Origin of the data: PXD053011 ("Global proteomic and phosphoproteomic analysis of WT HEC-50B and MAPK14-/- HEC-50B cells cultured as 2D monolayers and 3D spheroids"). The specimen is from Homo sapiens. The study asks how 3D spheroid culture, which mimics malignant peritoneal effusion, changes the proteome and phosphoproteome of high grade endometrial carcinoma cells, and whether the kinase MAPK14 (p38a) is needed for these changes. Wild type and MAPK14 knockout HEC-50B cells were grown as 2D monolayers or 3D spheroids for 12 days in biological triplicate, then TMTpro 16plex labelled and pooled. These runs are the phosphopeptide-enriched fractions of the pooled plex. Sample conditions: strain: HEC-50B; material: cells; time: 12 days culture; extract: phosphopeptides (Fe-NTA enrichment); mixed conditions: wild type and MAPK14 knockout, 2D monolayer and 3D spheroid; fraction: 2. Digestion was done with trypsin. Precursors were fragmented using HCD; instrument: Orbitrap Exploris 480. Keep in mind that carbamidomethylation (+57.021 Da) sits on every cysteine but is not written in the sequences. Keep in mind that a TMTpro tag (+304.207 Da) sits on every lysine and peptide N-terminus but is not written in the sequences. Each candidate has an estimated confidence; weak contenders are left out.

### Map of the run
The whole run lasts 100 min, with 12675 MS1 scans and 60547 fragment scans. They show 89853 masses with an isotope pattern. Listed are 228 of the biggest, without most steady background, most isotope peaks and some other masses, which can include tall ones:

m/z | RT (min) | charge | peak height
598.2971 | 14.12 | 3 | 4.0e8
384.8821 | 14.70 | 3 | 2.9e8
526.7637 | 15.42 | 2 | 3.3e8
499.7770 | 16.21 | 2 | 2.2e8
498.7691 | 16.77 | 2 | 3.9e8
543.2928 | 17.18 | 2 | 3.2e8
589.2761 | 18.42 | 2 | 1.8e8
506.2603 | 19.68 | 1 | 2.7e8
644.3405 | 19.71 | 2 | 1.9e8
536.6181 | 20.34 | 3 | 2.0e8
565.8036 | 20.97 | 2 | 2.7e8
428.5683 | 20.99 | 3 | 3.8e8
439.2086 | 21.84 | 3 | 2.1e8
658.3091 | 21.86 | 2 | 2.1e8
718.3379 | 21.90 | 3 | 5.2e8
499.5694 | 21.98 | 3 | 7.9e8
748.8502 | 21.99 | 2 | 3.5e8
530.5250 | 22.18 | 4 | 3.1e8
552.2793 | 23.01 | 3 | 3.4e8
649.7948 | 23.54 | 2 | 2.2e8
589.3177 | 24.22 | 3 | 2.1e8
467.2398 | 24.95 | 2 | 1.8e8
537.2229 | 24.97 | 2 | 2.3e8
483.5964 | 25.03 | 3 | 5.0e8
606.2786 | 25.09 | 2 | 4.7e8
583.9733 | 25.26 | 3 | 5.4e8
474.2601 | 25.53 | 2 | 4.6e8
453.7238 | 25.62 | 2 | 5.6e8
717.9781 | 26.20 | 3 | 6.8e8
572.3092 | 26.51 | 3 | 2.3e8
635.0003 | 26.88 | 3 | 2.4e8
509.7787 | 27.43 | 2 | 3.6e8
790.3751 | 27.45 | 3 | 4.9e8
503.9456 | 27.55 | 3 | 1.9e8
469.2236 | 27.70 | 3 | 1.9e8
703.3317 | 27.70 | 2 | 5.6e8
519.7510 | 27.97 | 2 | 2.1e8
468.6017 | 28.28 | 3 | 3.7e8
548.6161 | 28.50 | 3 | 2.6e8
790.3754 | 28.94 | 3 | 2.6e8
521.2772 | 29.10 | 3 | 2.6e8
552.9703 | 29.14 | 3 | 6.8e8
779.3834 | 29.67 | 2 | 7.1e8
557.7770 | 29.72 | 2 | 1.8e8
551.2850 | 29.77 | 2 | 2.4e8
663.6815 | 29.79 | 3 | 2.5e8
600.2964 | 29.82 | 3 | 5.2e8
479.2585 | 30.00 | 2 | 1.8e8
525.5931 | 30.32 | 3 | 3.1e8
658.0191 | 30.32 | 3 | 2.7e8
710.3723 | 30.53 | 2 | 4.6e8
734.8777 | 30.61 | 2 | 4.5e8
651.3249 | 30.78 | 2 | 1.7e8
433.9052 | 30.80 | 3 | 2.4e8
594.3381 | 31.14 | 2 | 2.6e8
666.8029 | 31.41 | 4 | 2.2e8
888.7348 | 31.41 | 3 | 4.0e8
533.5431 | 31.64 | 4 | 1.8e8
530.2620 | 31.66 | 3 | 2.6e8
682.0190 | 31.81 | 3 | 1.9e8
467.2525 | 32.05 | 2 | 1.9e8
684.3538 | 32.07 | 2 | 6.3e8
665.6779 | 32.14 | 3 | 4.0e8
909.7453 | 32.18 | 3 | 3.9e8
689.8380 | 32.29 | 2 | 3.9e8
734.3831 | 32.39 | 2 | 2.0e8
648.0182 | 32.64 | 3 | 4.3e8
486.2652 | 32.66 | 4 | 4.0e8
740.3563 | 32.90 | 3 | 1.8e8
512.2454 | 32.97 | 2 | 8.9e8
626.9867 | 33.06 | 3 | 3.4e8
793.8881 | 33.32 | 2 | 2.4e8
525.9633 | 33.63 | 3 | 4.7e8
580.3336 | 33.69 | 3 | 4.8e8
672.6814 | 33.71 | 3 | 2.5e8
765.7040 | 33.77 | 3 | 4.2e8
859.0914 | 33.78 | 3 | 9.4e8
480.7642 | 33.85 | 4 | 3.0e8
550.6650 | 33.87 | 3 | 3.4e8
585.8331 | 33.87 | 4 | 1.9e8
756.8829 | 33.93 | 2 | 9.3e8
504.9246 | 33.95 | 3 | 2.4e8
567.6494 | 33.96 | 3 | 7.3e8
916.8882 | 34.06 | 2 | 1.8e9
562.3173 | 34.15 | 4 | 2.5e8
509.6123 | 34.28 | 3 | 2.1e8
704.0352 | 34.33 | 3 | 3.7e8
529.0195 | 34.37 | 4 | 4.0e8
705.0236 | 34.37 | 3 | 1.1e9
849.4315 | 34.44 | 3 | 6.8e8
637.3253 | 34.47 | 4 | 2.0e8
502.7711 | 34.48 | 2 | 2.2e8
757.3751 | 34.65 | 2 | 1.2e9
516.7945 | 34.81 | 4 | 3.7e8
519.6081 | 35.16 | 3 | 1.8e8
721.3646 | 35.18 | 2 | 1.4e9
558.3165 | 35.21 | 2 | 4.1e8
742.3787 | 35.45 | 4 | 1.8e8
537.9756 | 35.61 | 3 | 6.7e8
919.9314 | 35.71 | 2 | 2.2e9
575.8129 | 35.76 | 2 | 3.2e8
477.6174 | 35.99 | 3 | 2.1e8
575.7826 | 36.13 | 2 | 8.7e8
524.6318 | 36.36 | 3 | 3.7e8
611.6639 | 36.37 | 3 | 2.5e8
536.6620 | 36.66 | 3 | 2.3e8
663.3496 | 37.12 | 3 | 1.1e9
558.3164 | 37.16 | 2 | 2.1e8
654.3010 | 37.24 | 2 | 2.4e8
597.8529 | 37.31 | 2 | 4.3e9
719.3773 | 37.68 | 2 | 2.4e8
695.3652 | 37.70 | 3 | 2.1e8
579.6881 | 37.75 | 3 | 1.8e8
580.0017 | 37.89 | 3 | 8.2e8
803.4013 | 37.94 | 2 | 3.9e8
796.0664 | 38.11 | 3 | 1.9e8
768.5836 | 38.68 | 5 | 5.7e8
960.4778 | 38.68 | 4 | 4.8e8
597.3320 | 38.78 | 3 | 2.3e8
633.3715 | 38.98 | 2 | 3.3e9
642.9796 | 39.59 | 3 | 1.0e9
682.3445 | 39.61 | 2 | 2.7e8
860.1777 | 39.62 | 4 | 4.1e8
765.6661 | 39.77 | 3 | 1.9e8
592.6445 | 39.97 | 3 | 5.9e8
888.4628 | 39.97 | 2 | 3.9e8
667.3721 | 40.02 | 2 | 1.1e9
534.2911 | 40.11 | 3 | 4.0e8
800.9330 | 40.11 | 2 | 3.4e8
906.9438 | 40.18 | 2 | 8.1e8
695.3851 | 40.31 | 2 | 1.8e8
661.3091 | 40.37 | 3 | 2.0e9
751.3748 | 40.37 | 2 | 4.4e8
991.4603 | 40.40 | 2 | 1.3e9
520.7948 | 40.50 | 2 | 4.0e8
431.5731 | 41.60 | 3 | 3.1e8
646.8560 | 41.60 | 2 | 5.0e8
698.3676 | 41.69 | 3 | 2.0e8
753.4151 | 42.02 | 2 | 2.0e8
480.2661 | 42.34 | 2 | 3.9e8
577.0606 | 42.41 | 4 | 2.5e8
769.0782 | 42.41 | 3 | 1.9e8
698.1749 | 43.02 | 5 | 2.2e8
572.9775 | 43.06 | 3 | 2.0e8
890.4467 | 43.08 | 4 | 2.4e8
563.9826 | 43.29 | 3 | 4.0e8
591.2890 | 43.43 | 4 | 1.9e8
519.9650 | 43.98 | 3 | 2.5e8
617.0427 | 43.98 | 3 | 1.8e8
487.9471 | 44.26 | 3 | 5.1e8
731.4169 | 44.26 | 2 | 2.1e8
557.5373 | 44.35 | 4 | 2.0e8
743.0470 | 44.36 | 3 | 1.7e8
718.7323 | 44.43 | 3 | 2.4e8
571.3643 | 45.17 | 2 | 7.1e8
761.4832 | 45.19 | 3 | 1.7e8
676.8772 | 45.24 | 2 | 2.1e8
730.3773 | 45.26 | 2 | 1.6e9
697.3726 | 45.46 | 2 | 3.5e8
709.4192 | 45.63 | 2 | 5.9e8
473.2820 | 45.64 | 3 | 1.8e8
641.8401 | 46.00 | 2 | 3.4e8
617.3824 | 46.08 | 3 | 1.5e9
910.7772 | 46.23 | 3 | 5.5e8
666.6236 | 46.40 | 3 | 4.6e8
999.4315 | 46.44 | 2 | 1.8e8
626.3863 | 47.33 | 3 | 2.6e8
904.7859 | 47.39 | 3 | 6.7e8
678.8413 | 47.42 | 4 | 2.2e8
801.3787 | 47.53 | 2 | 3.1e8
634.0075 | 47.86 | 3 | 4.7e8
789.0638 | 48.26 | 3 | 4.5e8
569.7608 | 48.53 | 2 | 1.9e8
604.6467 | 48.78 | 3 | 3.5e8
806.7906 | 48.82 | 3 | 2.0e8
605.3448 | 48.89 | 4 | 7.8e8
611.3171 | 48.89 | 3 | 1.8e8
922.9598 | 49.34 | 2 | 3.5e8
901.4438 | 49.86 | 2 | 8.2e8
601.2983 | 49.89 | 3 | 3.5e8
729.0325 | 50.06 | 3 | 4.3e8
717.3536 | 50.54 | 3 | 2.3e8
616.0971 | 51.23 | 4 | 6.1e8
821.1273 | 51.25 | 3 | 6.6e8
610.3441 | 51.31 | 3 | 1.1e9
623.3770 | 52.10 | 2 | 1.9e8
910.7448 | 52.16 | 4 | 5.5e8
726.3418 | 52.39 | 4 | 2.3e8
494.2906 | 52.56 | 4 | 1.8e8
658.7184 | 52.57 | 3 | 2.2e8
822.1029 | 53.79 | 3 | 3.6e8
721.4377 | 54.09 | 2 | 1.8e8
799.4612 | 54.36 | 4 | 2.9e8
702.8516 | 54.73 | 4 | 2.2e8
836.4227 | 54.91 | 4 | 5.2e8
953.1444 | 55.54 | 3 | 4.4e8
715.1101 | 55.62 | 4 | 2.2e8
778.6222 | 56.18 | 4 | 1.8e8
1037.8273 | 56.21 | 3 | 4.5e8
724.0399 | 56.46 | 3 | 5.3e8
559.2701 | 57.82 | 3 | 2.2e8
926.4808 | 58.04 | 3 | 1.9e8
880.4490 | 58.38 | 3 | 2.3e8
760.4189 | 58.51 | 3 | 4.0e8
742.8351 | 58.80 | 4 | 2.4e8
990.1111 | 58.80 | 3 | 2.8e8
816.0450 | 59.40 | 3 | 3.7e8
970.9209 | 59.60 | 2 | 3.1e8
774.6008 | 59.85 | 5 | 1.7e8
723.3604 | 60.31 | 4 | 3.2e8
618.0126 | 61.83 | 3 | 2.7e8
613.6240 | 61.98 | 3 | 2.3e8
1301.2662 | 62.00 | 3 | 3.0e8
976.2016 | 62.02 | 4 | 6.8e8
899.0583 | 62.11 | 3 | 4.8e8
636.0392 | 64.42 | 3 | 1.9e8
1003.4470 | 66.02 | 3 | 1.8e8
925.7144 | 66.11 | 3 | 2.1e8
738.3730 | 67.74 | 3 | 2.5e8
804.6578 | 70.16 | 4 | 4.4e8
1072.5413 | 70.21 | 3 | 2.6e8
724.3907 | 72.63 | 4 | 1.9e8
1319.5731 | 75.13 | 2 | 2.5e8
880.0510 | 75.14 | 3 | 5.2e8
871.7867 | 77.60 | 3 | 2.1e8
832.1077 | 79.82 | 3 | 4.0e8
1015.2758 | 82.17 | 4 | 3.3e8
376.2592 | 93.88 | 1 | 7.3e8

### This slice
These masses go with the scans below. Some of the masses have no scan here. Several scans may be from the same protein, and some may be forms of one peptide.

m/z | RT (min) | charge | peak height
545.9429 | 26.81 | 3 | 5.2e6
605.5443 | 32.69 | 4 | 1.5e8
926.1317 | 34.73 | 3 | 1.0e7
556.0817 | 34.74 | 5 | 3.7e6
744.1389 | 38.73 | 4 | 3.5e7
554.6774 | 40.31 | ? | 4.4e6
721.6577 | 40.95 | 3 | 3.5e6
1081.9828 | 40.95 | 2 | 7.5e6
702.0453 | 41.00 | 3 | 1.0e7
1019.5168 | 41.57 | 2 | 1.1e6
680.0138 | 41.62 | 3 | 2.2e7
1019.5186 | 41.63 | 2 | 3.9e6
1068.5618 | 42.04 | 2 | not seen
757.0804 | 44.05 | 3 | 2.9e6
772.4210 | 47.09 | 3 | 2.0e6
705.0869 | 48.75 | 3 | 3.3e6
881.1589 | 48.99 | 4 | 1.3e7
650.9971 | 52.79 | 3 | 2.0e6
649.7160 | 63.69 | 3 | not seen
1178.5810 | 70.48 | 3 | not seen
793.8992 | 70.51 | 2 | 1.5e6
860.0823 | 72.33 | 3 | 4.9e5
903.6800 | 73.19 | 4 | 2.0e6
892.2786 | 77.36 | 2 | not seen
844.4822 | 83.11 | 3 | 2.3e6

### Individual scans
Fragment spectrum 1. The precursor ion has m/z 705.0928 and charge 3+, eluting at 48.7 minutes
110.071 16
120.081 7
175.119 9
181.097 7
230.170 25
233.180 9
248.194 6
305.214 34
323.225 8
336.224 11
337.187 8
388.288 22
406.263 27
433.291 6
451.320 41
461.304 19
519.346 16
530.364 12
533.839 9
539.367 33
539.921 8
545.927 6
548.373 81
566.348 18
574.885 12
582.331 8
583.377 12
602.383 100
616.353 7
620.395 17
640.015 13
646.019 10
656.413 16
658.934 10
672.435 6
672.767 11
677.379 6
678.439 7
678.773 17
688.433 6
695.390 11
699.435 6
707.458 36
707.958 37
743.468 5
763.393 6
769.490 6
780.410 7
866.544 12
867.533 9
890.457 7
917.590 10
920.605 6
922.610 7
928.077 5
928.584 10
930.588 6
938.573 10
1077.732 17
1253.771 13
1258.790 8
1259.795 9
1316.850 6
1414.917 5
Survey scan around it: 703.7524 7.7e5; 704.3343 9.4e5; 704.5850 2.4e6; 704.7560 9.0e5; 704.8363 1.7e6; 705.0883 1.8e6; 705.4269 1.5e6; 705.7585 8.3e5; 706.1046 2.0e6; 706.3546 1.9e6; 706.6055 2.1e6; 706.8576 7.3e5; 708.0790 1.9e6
Fragment ions: y1 (451.320) | y2 (548.373) | y4 (1077.732) | y4(2+) (539.367) | y5(2+) (574.885) | y7 (1316.850) | y7(2+) (658.934) | y8(2+) (707.458) | b1 (406.263) | b2 (519.346) | y2-18 (530.364) | b3-98 (602.383) | b4-98 (699.435) | b6-98 (867.533) | b7-98 (938.573) | p-98(3+) (672.435) | internal PPAA (337.187) | internal PAAPK (769.490) | internal PPAAPK (866.544) | intact tag (305.214) | p-98(3+) isotope (672.767) | y8(2+) isotope (707.958)
Proposed peptides: {"TIT[Phospho]PPAAPKPK": 0.99}

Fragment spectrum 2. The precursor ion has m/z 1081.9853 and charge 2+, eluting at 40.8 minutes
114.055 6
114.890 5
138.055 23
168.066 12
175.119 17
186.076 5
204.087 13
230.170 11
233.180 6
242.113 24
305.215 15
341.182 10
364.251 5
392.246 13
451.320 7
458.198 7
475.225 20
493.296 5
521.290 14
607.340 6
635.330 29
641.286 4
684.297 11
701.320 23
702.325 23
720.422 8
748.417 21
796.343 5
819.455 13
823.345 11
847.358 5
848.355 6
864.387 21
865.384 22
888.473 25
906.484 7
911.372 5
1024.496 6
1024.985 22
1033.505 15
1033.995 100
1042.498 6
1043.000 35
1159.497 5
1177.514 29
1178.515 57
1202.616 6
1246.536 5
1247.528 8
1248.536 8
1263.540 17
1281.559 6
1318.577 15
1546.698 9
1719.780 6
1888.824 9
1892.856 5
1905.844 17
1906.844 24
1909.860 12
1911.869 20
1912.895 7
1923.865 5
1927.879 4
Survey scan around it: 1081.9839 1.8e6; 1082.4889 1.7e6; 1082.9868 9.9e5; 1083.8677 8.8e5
Fragment ions: y1 (175.119) | y4 (475.225) | y6 (701.320) | y7 (864.387) | y10 (1177.514) | b1 (392.246) | b2 (521.290) | b3 (635.330) | b4 (748.417) | b5 (819.455) | y4-17 (458.198) | y6-17 (684.297) | y7-17 (847.358) | y10-18 (1159.497) | y11-98 (1246.536) | b6-98 (888.473) | b9-18 (1281.559) | a1 (364.251) | a2 (493.296) | a3 (607.340) | a4 (720.422) | intact tag (305.215) | y7 isotope (865.384)
Proposed peptides: {"SENLAS[Phospho]PSEYPENGER": 0.95, "SENLASPS[Phospho]EYPENGER": 0.05}
Localization is not certain.

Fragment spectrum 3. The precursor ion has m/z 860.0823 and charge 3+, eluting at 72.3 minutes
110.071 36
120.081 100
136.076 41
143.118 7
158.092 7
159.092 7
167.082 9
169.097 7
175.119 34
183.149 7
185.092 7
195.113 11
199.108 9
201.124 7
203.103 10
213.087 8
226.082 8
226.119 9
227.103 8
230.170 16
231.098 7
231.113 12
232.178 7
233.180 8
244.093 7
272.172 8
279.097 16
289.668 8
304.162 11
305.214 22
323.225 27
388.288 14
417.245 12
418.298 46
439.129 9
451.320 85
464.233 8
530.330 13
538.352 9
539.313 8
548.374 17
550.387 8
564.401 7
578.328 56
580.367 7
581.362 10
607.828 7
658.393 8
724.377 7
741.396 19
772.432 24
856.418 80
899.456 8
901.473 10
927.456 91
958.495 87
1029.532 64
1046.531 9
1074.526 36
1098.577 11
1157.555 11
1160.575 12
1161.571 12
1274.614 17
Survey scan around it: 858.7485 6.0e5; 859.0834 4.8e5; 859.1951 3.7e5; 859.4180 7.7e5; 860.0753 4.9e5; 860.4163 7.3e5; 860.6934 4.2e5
Fragment ions: y1 (175.119) | y2 (304.162) | y3 (417.245) | y4 (530.330) | y5 (658.393) | y6 (772.432) | y7 (901.473) | y8 (958.495) | y9 (1029.532) | y10 (1160.575) | y11 (1274.614) | b1 (418.298) | b2 (578.328) | b3 (741.396) | b4 (856.418) | b5 (927.456) | b6 (1074.526) | y1-17 (158.092) | b7-18 (1157.555) | a5 (899.456) | a6 (1046.531) | internal TE-28 (203.103) | internal TE-18 (213.087) | internal EN-18 (226.082) | internal TE (231.098) | internal EN (244.093) | internal YD (279.097) | internal CYD (439.129) | F immonium (120.081) | Y immonium (136.076) | intact tag (305.214) | y10 isotope (1161.571)
Proposed peptides: {"LCYDAFTENMAGENQLLER": 0.99}

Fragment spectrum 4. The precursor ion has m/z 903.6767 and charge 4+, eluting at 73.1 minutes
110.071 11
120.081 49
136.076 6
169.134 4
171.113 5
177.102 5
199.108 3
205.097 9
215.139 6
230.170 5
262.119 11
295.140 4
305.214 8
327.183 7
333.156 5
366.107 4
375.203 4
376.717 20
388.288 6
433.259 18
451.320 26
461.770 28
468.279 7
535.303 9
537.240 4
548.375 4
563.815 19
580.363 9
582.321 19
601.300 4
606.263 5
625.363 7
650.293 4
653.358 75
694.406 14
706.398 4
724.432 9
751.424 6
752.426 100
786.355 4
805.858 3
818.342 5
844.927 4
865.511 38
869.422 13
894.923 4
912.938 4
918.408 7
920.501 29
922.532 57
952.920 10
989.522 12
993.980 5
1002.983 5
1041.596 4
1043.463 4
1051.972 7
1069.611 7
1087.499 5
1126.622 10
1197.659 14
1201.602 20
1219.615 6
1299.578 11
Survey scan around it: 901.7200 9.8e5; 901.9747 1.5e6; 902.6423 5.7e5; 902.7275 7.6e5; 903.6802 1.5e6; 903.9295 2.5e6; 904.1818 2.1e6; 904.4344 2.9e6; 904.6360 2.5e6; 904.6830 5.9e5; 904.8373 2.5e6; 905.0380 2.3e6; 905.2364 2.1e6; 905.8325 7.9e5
Fragment ions: y1 (451.320) | y2 (580.363) | y3 (694.406) | y5 (920.501) | y6 (1087.499) | y8 (1299.578) | y8(2+) (650.293) | y11(2+) (805.858) | y13(2+) (918.408) | b1 (468.279) | b2 (582.321) | b3 (653.358) | b4 (752.426) | b5 (865.511) | b6 (922.532) | b8 (1126.622) | b9 (1197.659) | y6-98 (989.522) | y8-98 (1201.602) | y8-98(2+) (601.300) | y13-98(2+) (869.422) | y14-98(2+) (952.920) | y16-98(2+) (1051.972) | a3 (625.363) | a4 (724.432) | internal AV (171.113) | internal GF-28 (177.102) | internal TP (199.108) | internal GF (205.097) | internal LT (215.139) | internal GFG (262.119) | internal GFGA (333.156) | internal PTS[Phospho] (366.107) | internal LGFG (375.203) | internal PQSSH (537.240) | H immonium (110.071) | F immonium (120.081) | Y immonium (136.076) | intact tag (305.214)
Proposed peptides: {"YNAVLGFGALTPTS[Phospho]PQSSHPDS[Phospho]PENEK": 0.85, "YNAVLGFGALTPT[Phospho]SPQSSHPDS[Phospho]PENEK": 0.10}
Localization is not certain.

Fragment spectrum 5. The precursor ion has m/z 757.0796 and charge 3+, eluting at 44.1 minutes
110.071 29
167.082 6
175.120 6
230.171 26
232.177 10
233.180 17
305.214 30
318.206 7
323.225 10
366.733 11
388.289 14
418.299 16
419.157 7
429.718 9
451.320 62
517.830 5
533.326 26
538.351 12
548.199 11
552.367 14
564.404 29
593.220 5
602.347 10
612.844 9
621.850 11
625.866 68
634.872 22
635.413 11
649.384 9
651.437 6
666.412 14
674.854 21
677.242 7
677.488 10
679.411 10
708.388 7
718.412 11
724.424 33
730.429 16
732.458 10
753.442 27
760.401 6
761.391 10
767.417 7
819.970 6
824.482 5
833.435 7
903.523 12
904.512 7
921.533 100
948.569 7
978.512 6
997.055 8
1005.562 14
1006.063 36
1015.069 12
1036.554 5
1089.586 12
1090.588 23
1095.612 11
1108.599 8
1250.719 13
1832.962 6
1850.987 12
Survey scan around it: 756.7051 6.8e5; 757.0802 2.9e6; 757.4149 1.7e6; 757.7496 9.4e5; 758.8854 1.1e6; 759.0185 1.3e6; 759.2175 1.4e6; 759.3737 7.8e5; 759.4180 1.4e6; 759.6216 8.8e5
Fragment ions: y1 (451.320) | y2 (552.367) | y3 (666.412) | y4 (753.442) | y5 (824.482) | y6 (921.533) | y7 (1036.554) | b1 (418.299) | b2 (533.326) | b6(2+) (674.854) | y3-17 (649.384) | y6-18 (903.523) | y6-17 (904.512) | y10-98(2+) (819.970) | b3-98 (602.347) | b4-98(2+) (517.830) | b6-98 (1250.719) | b6-98(2+) (625.866) | p-98(3+) (724.424) | intact tag (305.214)
Proposed peptides: {"LDS[Phospho]KTDPASNTK": 0.98}

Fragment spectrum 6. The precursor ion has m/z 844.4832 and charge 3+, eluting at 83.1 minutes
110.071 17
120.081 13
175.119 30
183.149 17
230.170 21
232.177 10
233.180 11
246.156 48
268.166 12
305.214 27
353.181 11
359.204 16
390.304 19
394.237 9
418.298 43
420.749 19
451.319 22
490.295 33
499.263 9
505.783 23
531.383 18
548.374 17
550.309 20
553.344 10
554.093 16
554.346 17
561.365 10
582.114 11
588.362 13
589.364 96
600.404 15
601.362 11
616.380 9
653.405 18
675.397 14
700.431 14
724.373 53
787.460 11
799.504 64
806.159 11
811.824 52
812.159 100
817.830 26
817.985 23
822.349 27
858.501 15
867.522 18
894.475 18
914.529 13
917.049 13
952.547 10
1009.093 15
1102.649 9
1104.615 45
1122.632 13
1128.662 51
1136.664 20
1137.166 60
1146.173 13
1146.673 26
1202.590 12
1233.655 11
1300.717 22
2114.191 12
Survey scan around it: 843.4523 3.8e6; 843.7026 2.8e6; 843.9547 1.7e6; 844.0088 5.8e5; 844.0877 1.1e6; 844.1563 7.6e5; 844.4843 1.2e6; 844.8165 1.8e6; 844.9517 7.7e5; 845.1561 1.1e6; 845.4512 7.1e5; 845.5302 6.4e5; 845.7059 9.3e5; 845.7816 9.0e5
Fragment ions: y1 (175.119) | y2 (246.156) | y5 (601.362) | y6 (700.431) | y7 (799.504) | y8 (914.529) | y10 (1128.662) | y12 (1300.717) | b1 (418.298) | b2 (531.383) | y13-17(2+) (858.501) | b3-98 (600.404) | b7-98(2+) (653.405) | b10-98(2+) (817.985) | b11-98(2+) (867.522) | b12-98(2+) (917.049) | a1 (390.304) | p-98(3+) (811.824) | intact tag (305.214) | p-98(3+) isotope (812.159)
Proposed peptides: {"LLS[Phospho]TKGDTLDVVLLEAR": 0.90, "LLST[Phospho]KGDTLDVVLLEAR": 0.10}
Localization is not certain.

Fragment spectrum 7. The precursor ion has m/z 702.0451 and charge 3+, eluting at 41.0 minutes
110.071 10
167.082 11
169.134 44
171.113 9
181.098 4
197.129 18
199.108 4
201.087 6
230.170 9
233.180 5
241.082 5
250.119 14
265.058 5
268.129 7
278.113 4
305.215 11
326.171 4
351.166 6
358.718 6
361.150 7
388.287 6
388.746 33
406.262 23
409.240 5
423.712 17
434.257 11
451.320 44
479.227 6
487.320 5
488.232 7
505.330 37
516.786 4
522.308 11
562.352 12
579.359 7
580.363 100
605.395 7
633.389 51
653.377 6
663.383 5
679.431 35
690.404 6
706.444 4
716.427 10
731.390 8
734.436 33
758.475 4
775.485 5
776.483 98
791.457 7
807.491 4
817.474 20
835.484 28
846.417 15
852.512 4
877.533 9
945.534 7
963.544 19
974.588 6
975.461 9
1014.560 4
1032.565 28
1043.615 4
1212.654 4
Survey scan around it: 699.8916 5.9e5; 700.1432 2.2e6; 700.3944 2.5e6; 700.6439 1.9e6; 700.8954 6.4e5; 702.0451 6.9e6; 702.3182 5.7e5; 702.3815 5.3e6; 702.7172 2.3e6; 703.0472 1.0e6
Fragment ions: y1 (451.320) | y2 (580.363) | y3 (679.431) | y4 (776.483) | y4(2+) (388.746) | y5 (877.533) | y6 (974.588) | b1 (406.262) | b2 (505.330) | b3 (633.389) | b4 (734.436) | b5 (835.484) | b6 (963.544) | y2-18 (562.352) | y4-18 (758.475) | y7-98 (1043.615) | y7-98(2+) (522.308) | b2-18 (487.320) | b4-18 (716.427) | b5-18 (817.474) | b6-18 (945.534) | b7-98 (1032.565) | a3 (605.395) | a4 (706.444) | a5 (807.491) | internal PV-28 (169.134) | internal PT-28 (171.113) | internal PT-18 (181.098) | internal PV (197.129) | internal PT (199.108) | internal S[Phospho]P (265.058) | internal PVE (326.171) | intact tag (305.215)
Proposed peptides: {"TVQTTQS[Phospho]PTPVEK": 0.99}

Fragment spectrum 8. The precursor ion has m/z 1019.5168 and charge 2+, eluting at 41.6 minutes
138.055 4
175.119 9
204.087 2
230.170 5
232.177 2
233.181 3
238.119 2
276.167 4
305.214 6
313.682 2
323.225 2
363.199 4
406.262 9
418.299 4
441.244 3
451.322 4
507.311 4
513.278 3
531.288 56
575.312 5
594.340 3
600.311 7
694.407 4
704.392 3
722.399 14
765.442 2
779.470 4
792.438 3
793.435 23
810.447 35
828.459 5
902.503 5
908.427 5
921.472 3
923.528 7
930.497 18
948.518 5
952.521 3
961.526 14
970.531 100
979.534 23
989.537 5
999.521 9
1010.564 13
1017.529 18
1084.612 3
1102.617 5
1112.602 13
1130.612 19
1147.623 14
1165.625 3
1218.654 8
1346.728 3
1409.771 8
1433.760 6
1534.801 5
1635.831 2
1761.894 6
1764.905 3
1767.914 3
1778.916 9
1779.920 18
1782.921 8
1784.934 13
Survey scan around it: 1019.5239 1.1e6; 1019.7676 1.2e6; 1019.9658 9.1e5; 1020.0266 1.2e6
Fragment ions: y1 (175.119) | y2 (276.167) | y3 (363.199) | y5 (531.288) | y8 (908.427) | b1 (406.262) | b2 (507.311) | b3 (594.340) | b4 (722.399) | b5 (793.435) | b6 (930.497) | b7 (1017.529) | b8 (1130.612) | y5-18 (513.278) | y6-98 (600.311) | y8-98 (810.447) | y9-98 (923.528) | y10-98 (1010.564) | y11-98 (1147.623) | y12-98 (1218.654) | y13-98 (1346.728) | y14-98 (1433.760) | y15-98 (1534.801) | b4-18 (704.392) | b7-18 (999.521) | b8-18 (1112.602) | b11-98 (1409.771) | a4 (694.407) | a5 (765.442) | a6 (902.503) | a7 (989.537) | a8 (1102.617) | p-98(2+) (970.531) | intact tag (305.214)
Proposed peptides: {"TTSQAHSLPLS[Phospho]PASTR": 0.99}

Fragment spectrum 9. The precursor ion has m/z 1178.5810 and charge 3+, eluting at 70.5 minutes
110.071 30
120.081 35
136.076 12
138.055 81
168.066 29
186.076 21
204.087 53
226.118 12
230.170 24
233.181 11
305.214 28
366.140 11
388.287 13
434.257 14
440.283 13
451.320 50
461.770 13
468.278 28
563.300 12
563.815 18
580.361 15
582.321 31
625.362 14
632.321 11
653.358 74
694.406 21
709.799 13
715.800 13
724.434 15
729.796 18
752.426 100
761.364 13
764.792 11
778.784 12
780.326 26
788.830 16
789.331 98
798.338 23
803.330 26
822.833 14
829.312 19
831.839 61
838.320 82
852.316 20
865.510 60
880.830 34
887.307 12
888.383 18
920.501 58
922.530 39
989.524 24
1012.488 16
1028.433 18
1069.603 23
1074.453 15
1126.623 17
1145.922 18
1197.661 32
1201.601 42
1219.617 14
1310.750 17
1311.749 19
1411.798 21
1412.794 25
Fragment ions: y1 (451.320) | y2 (580.361) | y3 (694.406) | y5 (920.501) | b1 (468.278) | b2 (582.321) | b3 (653.358) | b4 (752.426) | b5 (865.510) | b6 (922.530) | b7 (1069.603) | b8 (1126.623) | b9 (1197.661) | b10 (1310.750) | b11 (1411.798) | y6-98 (989.524) | y8-98 (1201.601) | a1 (440.283) | a3 (625.362) | a4 (724.434) | internal PQ (226.118) | H immonium (110.071) | F immonium (120.081) | Y immonium (136.076) | intact tag (305.214) | b10 isotope (1311.749) | b11 isotope (1412.794)
Proposed peptides: {"YNAVLGFGALTPTSPQSSHPDS[Phospho]PENEK isolated at M+2": 0.95}

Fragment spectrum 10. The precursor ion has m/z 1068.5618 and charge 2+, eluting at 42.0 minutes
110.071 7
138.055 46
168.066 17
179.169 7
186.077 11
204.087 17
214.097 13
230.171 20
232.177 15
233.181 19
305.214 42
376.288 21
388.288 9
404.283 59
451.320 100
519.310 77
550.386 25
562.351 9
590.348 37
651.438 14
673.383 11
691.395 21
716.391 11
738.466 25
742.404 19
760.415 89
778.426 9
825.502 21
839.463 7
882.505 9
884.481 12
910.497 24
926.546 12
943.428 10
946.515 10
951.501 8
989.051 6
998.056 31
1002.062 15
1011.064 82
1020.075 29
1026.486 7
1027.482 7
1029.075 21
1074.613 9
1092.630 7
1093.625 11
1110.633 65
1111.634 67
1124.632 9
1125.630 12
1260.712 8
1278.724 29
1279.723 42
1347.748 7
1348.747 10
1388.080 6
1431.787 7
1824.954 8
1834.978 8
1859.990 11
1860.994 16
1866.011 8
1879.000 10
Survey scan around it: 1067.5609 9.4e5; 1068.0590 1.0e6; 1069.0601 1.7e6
Fragment ions: y1 (451.320) | y2 (550.386) | y3 (651.438) | y4 (738.466) | y5 (825.502) | y6 (926.546) | y8 (1110.633) | y10 (1278.724) | b1 (404.283) | b2 (519.310) | b3 (590.348) | b4 (691.395) | b7 (1026.486) | y8-18 (1092.630) | y10-18 (1260.712) | y11-98 (1347.748) | b4-18 (673.383) | b5-98 (760.415) | a1 (376.288) | a3 (562.351) | intact tag (305.214) | b7 isotope (1027.482) | y8 isotope (1111.634) | y10 isotope (1279.723) | y11-98 isotope (1348.747)
Proposed peptides: {"VDATS[Phospho]PAPSTSSTVK": 0.99}

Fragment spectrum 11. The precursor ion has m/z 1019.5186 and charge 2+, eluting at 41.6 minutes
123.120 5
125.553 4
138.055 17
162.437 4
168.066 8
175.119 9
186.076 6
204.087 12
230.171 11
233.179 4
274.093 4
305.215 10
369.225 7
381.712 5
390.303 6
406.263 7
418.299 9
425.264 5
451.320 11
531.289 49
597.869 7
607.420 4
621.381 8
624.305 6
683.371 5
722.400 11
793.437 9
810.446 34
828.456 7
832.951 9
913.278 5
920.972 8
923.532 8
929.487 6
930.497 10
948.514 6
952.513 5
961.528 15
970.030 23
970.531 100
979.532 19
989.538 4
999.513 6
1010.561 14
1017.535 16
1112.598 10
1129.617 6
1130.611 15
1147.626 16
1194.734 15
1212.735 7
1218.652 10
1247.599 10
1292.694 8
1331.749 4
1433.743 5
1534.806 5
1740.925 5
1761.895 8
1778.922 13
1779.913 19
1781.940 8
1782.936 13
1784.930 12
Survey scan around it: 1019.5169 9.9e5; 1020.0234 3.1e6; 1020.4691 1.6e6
The same precursor as scan 8 and at about the same time. Shared peaks include that scan's b1, b4, b5, b6, b7, b8, y1 and y5.
Fragment ions: y1 (175.119) | y5 (531.289) | b1 (406.263) | b4 (722.400) | b5 (793.437) | b6 (930.497) | b7 (1017.535) | b8 (1130.611) | y8-98 (810.446) | y9-98 (923.532) | y10-98 (1010.561) | y11-98 (1147.626) | y12-98 (1218.652) | y14-98 (1433.743) | y15-98 (1534.806) | b7-18 (999.513) | b8-18 (1112.598) | b14-98(2+) (832.951) | a7 (989.538) | p-98(2+) (970.531) | intact tag (305.215)
Proposed peptides: {"TTSQAHSLPLS[Phospho]PASTR": 0.99}

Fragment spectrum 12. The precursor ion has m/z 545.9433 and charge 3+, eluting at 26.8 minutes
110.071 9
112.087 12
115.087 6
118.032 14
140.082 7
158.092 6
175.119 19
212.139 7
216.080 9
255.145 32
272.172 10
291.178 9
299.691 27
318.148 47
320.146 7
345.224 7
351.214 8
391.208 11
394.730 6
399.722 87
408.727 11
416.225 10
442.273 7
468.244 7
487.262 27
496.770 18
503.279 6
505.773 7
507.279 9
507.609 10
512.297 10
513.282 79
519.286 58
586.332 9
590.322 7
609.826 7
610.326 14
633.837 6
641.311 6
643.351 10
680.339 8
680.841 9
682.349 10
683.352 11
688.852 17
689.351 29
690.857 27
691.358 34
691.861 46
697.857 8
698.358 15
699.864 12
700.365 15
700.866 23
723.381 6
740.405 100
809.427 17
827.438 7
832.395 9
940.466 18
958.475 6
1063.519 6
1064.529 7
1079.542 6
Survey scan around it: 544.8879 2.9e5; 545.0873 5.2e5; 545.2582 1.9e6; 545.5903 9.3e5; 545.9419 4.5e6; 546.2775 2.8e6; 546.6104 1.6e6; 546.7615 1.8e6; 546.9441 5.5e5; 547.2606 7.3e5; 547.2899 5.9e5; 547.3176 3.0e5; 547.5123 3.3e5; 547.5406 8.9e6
Fragment ions: y1 (175.119) | y2 (272.172) | y4 (416.225) | y5 (487.262) | y6 (586.332) | y7 (643.351) | y8 (740.405) | b1 (442.273) | b2(2+) (299.691) | y1-17 (158.092) | y2-17 (255.145) | y8-17 (723.381) | y9-98 (809.427) | y10-98 (940.466) | b2-17(2+) (291.178) | b4-98(2+) (399.722) | b9-98(2+) (590.322) | b10-98(2+) (633.837) | p-98(3+) (513.282) | H immonium (110.071) | R-17 immonium (112.087)
Proposed peptides: {"HRMS[Phospho]PGVAGSPR": 0.99}

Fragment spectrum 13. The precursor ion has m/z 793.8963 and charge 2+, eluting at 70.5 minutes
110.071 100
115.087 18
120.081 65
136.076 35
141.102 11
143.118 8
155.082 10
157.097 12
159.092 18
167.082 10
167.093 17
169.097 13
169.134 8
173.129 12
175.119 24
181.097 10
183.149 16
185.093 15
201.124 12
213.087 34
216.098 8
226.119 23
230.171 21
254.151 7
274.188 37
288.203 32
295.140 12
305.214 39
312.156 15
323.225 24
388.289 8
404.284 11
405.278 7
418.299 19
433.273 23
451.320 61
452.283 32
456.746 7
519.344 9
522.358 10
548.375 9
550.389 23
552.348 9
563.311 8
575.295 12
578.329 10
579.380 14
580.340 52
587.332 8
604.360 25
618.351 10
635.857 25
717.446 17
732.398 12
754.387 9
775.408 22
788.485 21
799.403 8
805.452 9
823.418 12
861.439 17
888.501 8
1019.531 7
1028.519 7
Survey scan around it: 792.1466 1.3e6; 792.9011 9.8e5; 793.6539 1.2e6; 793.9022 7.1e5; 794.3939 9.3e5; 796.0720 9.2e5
Fragment ions: none
Proposed peptides: no peptide assigned

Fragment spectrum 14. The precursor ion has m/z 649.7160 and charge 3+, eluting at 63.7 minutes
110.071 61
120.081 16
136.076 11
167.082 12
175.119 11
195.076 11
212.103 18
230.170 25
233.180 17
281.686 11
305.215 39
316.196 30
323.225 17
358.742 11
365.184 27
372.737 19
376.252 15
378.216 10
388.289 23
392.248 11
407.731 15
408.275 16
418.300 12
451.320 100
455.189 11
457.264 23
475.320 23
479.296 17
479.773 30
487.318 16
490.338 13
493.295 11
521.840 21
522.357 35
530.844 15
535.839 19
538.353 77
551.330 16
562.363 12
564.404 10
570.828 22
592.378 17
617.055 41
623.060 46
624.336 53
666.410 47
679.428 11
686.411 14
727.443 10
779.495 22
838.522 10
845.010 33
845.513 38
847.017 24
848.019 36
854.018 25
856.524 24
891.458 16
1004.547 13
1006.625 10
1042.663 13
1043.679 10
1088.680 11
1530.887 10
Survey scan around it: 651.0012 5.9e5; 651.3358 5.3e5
Fragment ions: y1 (451.320) | y2 (538.353) | y3 (666.410) | y4 (779.495) | y7 (1006.625) | b2 (562.363) | b2(2+) (281.686) | b3(2+) (365.184) | b3-98(2+) (316.196) | b4-98(2+) (372.737) | b7-98(2+) (479.296) | b8-98(2+) (535.839) | b9-98(2+) (592.378) | p-98(3+) (617.055) | intact tag (305.215)
Proposed peptides: {"TRS[Phospho]LVGGLLQSK": 0.99}

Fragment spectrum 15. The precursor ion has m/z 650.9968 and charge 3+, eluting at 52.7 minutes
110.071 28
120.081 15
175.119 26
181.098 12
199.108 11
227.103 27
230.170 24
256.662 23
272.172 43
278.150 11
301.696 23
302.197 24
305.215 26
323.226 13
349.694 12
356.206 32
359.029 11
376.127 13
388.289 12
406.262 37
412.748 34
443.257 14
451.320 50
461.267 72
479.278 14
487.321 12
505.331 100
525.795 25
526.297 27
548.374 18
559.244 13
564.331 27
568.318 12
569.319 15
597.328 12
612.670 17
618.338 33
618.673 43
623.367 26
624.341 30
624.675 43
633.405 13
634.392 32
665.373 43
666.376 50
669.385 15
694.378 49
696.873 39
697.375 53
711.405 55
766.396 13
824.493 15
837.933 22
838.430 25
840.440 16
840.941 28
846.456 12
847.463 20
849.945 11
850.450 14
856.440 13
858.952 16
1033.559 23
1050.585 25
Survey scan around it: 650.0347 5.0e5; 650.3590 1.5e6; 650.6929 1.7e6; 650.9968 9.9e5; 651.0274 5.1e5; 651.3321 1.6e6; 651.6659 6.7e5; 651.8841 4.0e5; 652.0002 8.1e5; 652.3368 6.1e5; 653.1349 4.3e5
Fragment ions: y1 (175.119) | y2 (272.172) | y5 (711.405) | y5(2+) (356.206) | y6 (824.493) | y6(2+) (412.748) | y8 (1050.585) | y8(2+) (525.795) | y12(2+) (696.873) | b2 (559.244) | y4-17 (597.328) | y5-17 (694.378) | y8-17 (1033.559) | b2-98 (461.267) | p-98(3+) (618.338) | intact tag (305.215) | y8(2+) isotope (526.297) | p-98(3+) isotope (618.673) | y12(2+) isotope (697.375)
Proposed peptides: {"SS[Phospho]PASSPELPWRPR": 0.85, "S[Phospho]SPASSPELPWRPR": 0.10}
Localization is not certain.

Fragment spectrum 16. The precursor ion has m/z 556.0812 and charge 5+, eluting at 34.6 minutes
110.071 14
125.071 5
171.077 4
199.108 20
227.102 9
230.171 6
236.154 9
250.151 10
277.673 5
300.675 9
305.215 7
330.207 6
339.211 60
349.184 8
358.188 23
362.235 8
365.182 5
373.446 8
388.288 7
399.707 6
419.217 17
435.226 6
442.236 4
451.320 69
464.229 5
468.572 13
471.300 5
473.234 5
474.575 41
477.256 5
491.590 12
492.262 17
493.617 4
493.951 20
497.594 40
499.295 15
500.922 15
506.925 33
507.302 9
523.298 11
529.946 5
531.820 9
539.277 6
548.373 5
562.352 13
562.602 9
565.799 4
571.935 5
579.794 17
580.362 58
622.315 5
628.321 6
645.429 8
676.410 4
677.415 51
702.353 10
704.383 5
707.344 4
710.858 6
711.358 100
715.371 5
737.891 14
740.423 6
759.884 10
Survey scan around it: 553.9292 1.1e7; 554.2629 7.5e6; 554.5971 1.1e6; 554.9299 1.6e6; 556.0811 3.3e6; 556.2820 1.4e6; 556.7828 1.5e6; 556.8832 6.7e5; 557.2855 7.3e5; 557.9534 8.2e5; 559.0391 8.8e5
Fragment ions: y1 (451.320) | y2 (580.362) | y3 (677.415) | y3(2+) (339.211) | b1 (362.235) | b2 (499.295) | b2(2+) (250.151) | b3(2+) (300.675) | b4 (715.371) | b4(2+) (358.188) | b6(2+) (473.234) | b8(2+) (579.794) | b9(2+) (628.321) | b9(3+) (419.217) | b13(3+) (571.935) | y2-18 (562.352) | y3-18(2+) (330.207) | y7-18(2+) (523.298) | b4-18(2+) (349.184) | b5-18(2+) (399.707) | b6-18(2+) (464.229) | b11-98(2+) (711.358) | b12-98(2+) (759.884) | a2 (471.300) | internal PT (199.108) | internal PE (227.102) | H immonium (110.071) | intact tag (305.215)
Proposed peptides: {"GHTDTEGRPPS[Phospho]PPPTSTPEK": 0.95}

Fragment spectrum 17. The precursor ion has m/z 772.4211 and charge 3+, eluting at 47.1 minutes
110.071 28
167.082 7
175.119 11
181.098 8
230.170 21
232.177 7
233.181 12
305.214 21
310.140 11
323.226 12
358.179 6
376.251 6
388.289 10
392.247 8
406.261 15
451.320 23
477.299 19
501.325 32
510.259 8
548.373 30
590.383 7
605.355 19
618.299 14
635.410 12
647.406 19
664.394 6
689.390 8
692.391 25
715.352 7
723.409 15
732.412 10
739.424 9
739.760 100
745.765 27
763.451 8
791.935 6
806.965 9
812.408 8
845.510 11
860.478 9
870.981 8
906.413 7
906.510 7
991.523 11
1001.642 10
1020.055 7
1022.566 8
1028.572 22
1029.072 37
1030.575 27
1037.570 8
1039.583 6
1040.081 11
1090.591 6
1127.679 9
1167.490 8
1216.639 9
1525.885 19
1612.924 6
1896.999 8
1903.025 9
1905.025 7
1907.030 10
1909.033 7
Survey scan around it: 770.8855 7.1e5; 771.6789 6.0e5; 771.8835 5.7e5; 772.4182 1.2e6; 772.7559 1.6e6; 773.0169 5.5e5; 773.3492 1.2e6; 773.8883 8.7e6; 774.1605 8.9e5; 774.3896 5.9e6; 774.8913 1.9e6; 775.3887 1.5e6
Fragment ions: y1 (451.320) | y2 (548.373) | y3 (635.410) | y6 (1001.642) | y6(2+) (501.325) | b1 (406.261) | b2 (477.299) | b3 (605.355) | b4 (692.391) | b6 (860.478) | b7 (991.523) | b8 (1090.591) | y8-98 (1127.679) | y12-98 (1525.885) | y12-98(2+) (763.451) | y13-98 (1612.924) | y13-98(2+) (806.965) | y15-98(2+) (906.510) | b10-98 (1216.639) | b13-98(2+) (791.935) | a4 (664.394) | p-98(3+) (739.760) | intact tag (305.214)
Proposed peptides: {"TAQSPAMVGS[Phospho]PIRSPK": 0.99}

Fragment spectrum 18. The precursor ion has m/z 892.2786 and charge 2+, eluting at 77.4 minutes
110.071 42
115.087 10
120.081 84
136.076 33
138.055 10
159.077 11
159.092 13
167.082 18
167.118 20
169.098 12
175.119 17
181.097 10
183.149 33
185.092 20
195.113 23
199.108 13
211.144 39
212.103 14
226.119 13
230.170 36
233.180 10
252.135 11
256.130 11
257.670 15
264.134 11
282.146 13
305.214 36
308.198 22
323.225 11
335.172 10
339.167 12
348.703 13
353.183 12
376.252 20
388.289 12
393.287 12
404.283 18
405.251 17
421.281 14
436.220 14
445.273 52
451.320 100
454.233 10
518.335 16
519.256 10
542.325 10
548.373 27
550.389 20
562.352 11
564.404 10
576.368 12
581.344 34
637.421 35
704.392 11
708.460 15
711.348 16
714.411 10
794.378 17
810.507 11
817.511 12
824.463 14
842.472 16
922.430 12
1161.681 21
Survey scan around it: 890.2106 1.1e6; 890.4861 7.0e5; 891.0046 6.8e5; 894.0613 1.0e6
Fragment ions: none
Proposed peptides: unassigned

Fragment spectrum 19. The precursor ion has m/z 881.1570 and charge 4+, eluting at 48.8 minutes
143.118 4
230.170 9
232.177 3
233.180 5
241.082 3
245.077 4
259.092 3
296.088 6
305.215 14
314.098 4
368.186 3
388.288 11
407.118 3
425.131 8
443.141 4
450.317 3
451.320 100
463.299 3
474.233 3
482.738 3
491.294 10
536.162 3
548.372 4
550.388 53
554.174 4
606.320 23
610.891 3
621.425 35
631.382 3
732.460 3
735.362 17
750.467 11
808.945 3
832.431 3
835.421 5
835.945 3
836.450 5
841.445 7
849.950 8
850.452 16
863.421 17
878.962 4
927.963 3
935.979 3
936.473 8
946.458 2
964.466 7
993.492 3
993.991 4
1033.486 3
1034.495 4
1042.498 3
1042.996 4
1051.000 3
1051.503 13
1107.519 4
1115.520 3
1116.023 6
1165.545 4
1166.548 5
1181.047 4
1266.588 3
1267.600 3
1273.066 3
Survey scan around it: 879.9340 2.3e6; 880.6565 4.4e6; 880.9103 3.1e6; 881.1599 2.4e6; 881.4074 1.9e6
Fragment ions: y1 (451.320) | y2 (550.388) | y3 (621.425) | y4 (750.467) | b1 (491.294) | b2 (606.320) | b3 (735.362) | b4 (863.421) | b5 (964.466) | b6 (1051.503) | b7 (1165.545) | b8 (1266.588) | b9(2+) (849.950) | b11(2+) (935.979) | b12(2+) (993.492) | b13(2+) (1051.000) | b14(2+) (1115.520) | y4-18 (732.460) | b5-18 (946.458) | b6-18 (1033.486) | b9-17(2+) (841.445) | b13-17(2+) (1042.498) | a1 (463.299) | a4 (835.421) | a5 (936.473) | internal EE-18 (241.082) | internal DE (245.077) | internal EE (259.092) | intact tag (305.215) | b9(2+) isotope (850.452) | b12(2+) isotope (993.991) | b6-18 isotope (1034.495) | b13-17(2+) isotope (1042.996) | b14(2+) isotope (1116.023) | b7 isotope (1166.548) | b8 isotope (1267.600)
Proposed peptides: {"WDEQTSNTKGDDDEES[Phospho]DEEAVK isolated at M+2": 0.99}

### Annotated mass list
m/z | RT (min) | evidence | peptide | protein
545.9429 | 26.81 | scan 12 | HRMS[Phospho]PGVAGSPR | NCOA2
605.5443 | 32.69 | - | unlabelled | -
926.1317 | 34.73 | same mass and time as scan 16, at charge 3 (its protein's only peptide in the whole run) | GHTDTEGRPPS[Phospho]PPPTSTPEK | HSF1 (rests on one peptide)
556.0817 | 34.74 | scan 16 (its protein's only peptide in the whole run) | GHTDTEGRPPS[Phospho]PPPTSTPEK | HSF1 (rests on one peptide)
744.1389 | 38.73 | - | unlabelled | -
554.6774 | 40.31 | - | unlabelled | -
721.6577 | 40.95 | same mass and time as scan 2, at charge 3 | SENLAS[Phospho]PSEYPENGER (site uncertain) | NUP98
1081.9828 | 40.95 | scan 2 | SENLAS[Phospho]PSEYPENGER (site uncertain) | NUP98
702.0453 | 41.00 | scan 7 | TVQTTQS[Phospho]PTPVEK | SCAF8
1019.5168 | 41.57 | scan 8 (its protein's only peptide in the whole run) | TTSQAHSLPLS[Phospho]PASTR | NFKB1 (rests on one peptide)
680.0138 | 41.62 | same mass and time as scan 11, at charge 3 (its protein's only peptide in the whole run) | TTSQAHSLPLS[Phospho]PASTR | NFKB1 (rests on one peptide)
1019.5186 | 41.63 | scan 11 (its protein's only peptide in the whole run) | TTSQAHSLPLS[Phospho]PASTR | NFKB1 (rests on one peptide)
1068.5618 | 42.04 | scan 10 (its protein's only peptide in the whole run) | VDATS[Phospho]PAPSTSSTVK | IFI16 (rests on one peptide)
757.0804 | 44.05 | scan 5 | LDS[Phospho]KTDPASNTK | NCOA2
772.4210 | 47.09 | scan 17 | TAQSPAMVGS[Phospho]PIRSPK | TAF3
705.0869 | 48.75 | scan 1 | TIT[Phospho]PPAAPKPK | PHF21A
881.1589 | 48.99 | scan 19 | WDEQTSNTKGDDDEES[Phospho]DEEAVK isolated at M+2 | PRPF3
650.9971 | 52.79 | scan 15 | SS[Phospho]PASSPELPWRPR (site uncertain) | FAM53C
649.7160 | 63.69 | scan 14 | TRS[Phospho]LVGGLLQSK | NUP98
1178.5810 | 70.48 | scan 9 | YNAVLGFGALTPTSPQSSHPDS[Phospho]PENEK isolated at M+2 | PHF21A
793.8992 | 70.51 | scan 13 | unlabelled | -
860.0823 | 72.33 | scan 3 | LCYDAFTENMAGENQLLER | PRKDC
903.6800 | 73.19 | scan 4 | YNAVLGFGALTPTS[Phospho]PQSSHPDS[Phospho]PENEK (site uncertain) | PHF21A
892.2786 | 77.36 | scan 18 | unlabelled | -
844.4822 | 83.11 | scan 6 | LLS[Phospho]TKGDTLDVVLLEAR (site uncertain) | TAF3

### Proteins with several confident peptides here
- Scans 1, 4 and 9: 2 peptides of PHD finger protein 21A (PHF21A, Q96BD5). These scans cover residues 348-358 and 434-460 of its 680 residues.
- Scans 2 and 14: 2 peptides of Nuclear pore complex protein Nup98-Nup96 (NUP98, P52948). These scans cover residues 618-633 and 1041-1052 of its 1817 residues.
- Scans 5 and 12: 2 peptides of Nuclear receptor coactivator 2 (NCOA2, Q15596). These scans cover residues 490-501 and 769-780 of its 1464 residues.
- Scans 6 and 17: 2 peptides of Transcription initiation factor TFIID subunit 3 (TAF3, Q5VWG9). These scans cover residues 197-213 and 288-303 of its 929 residues.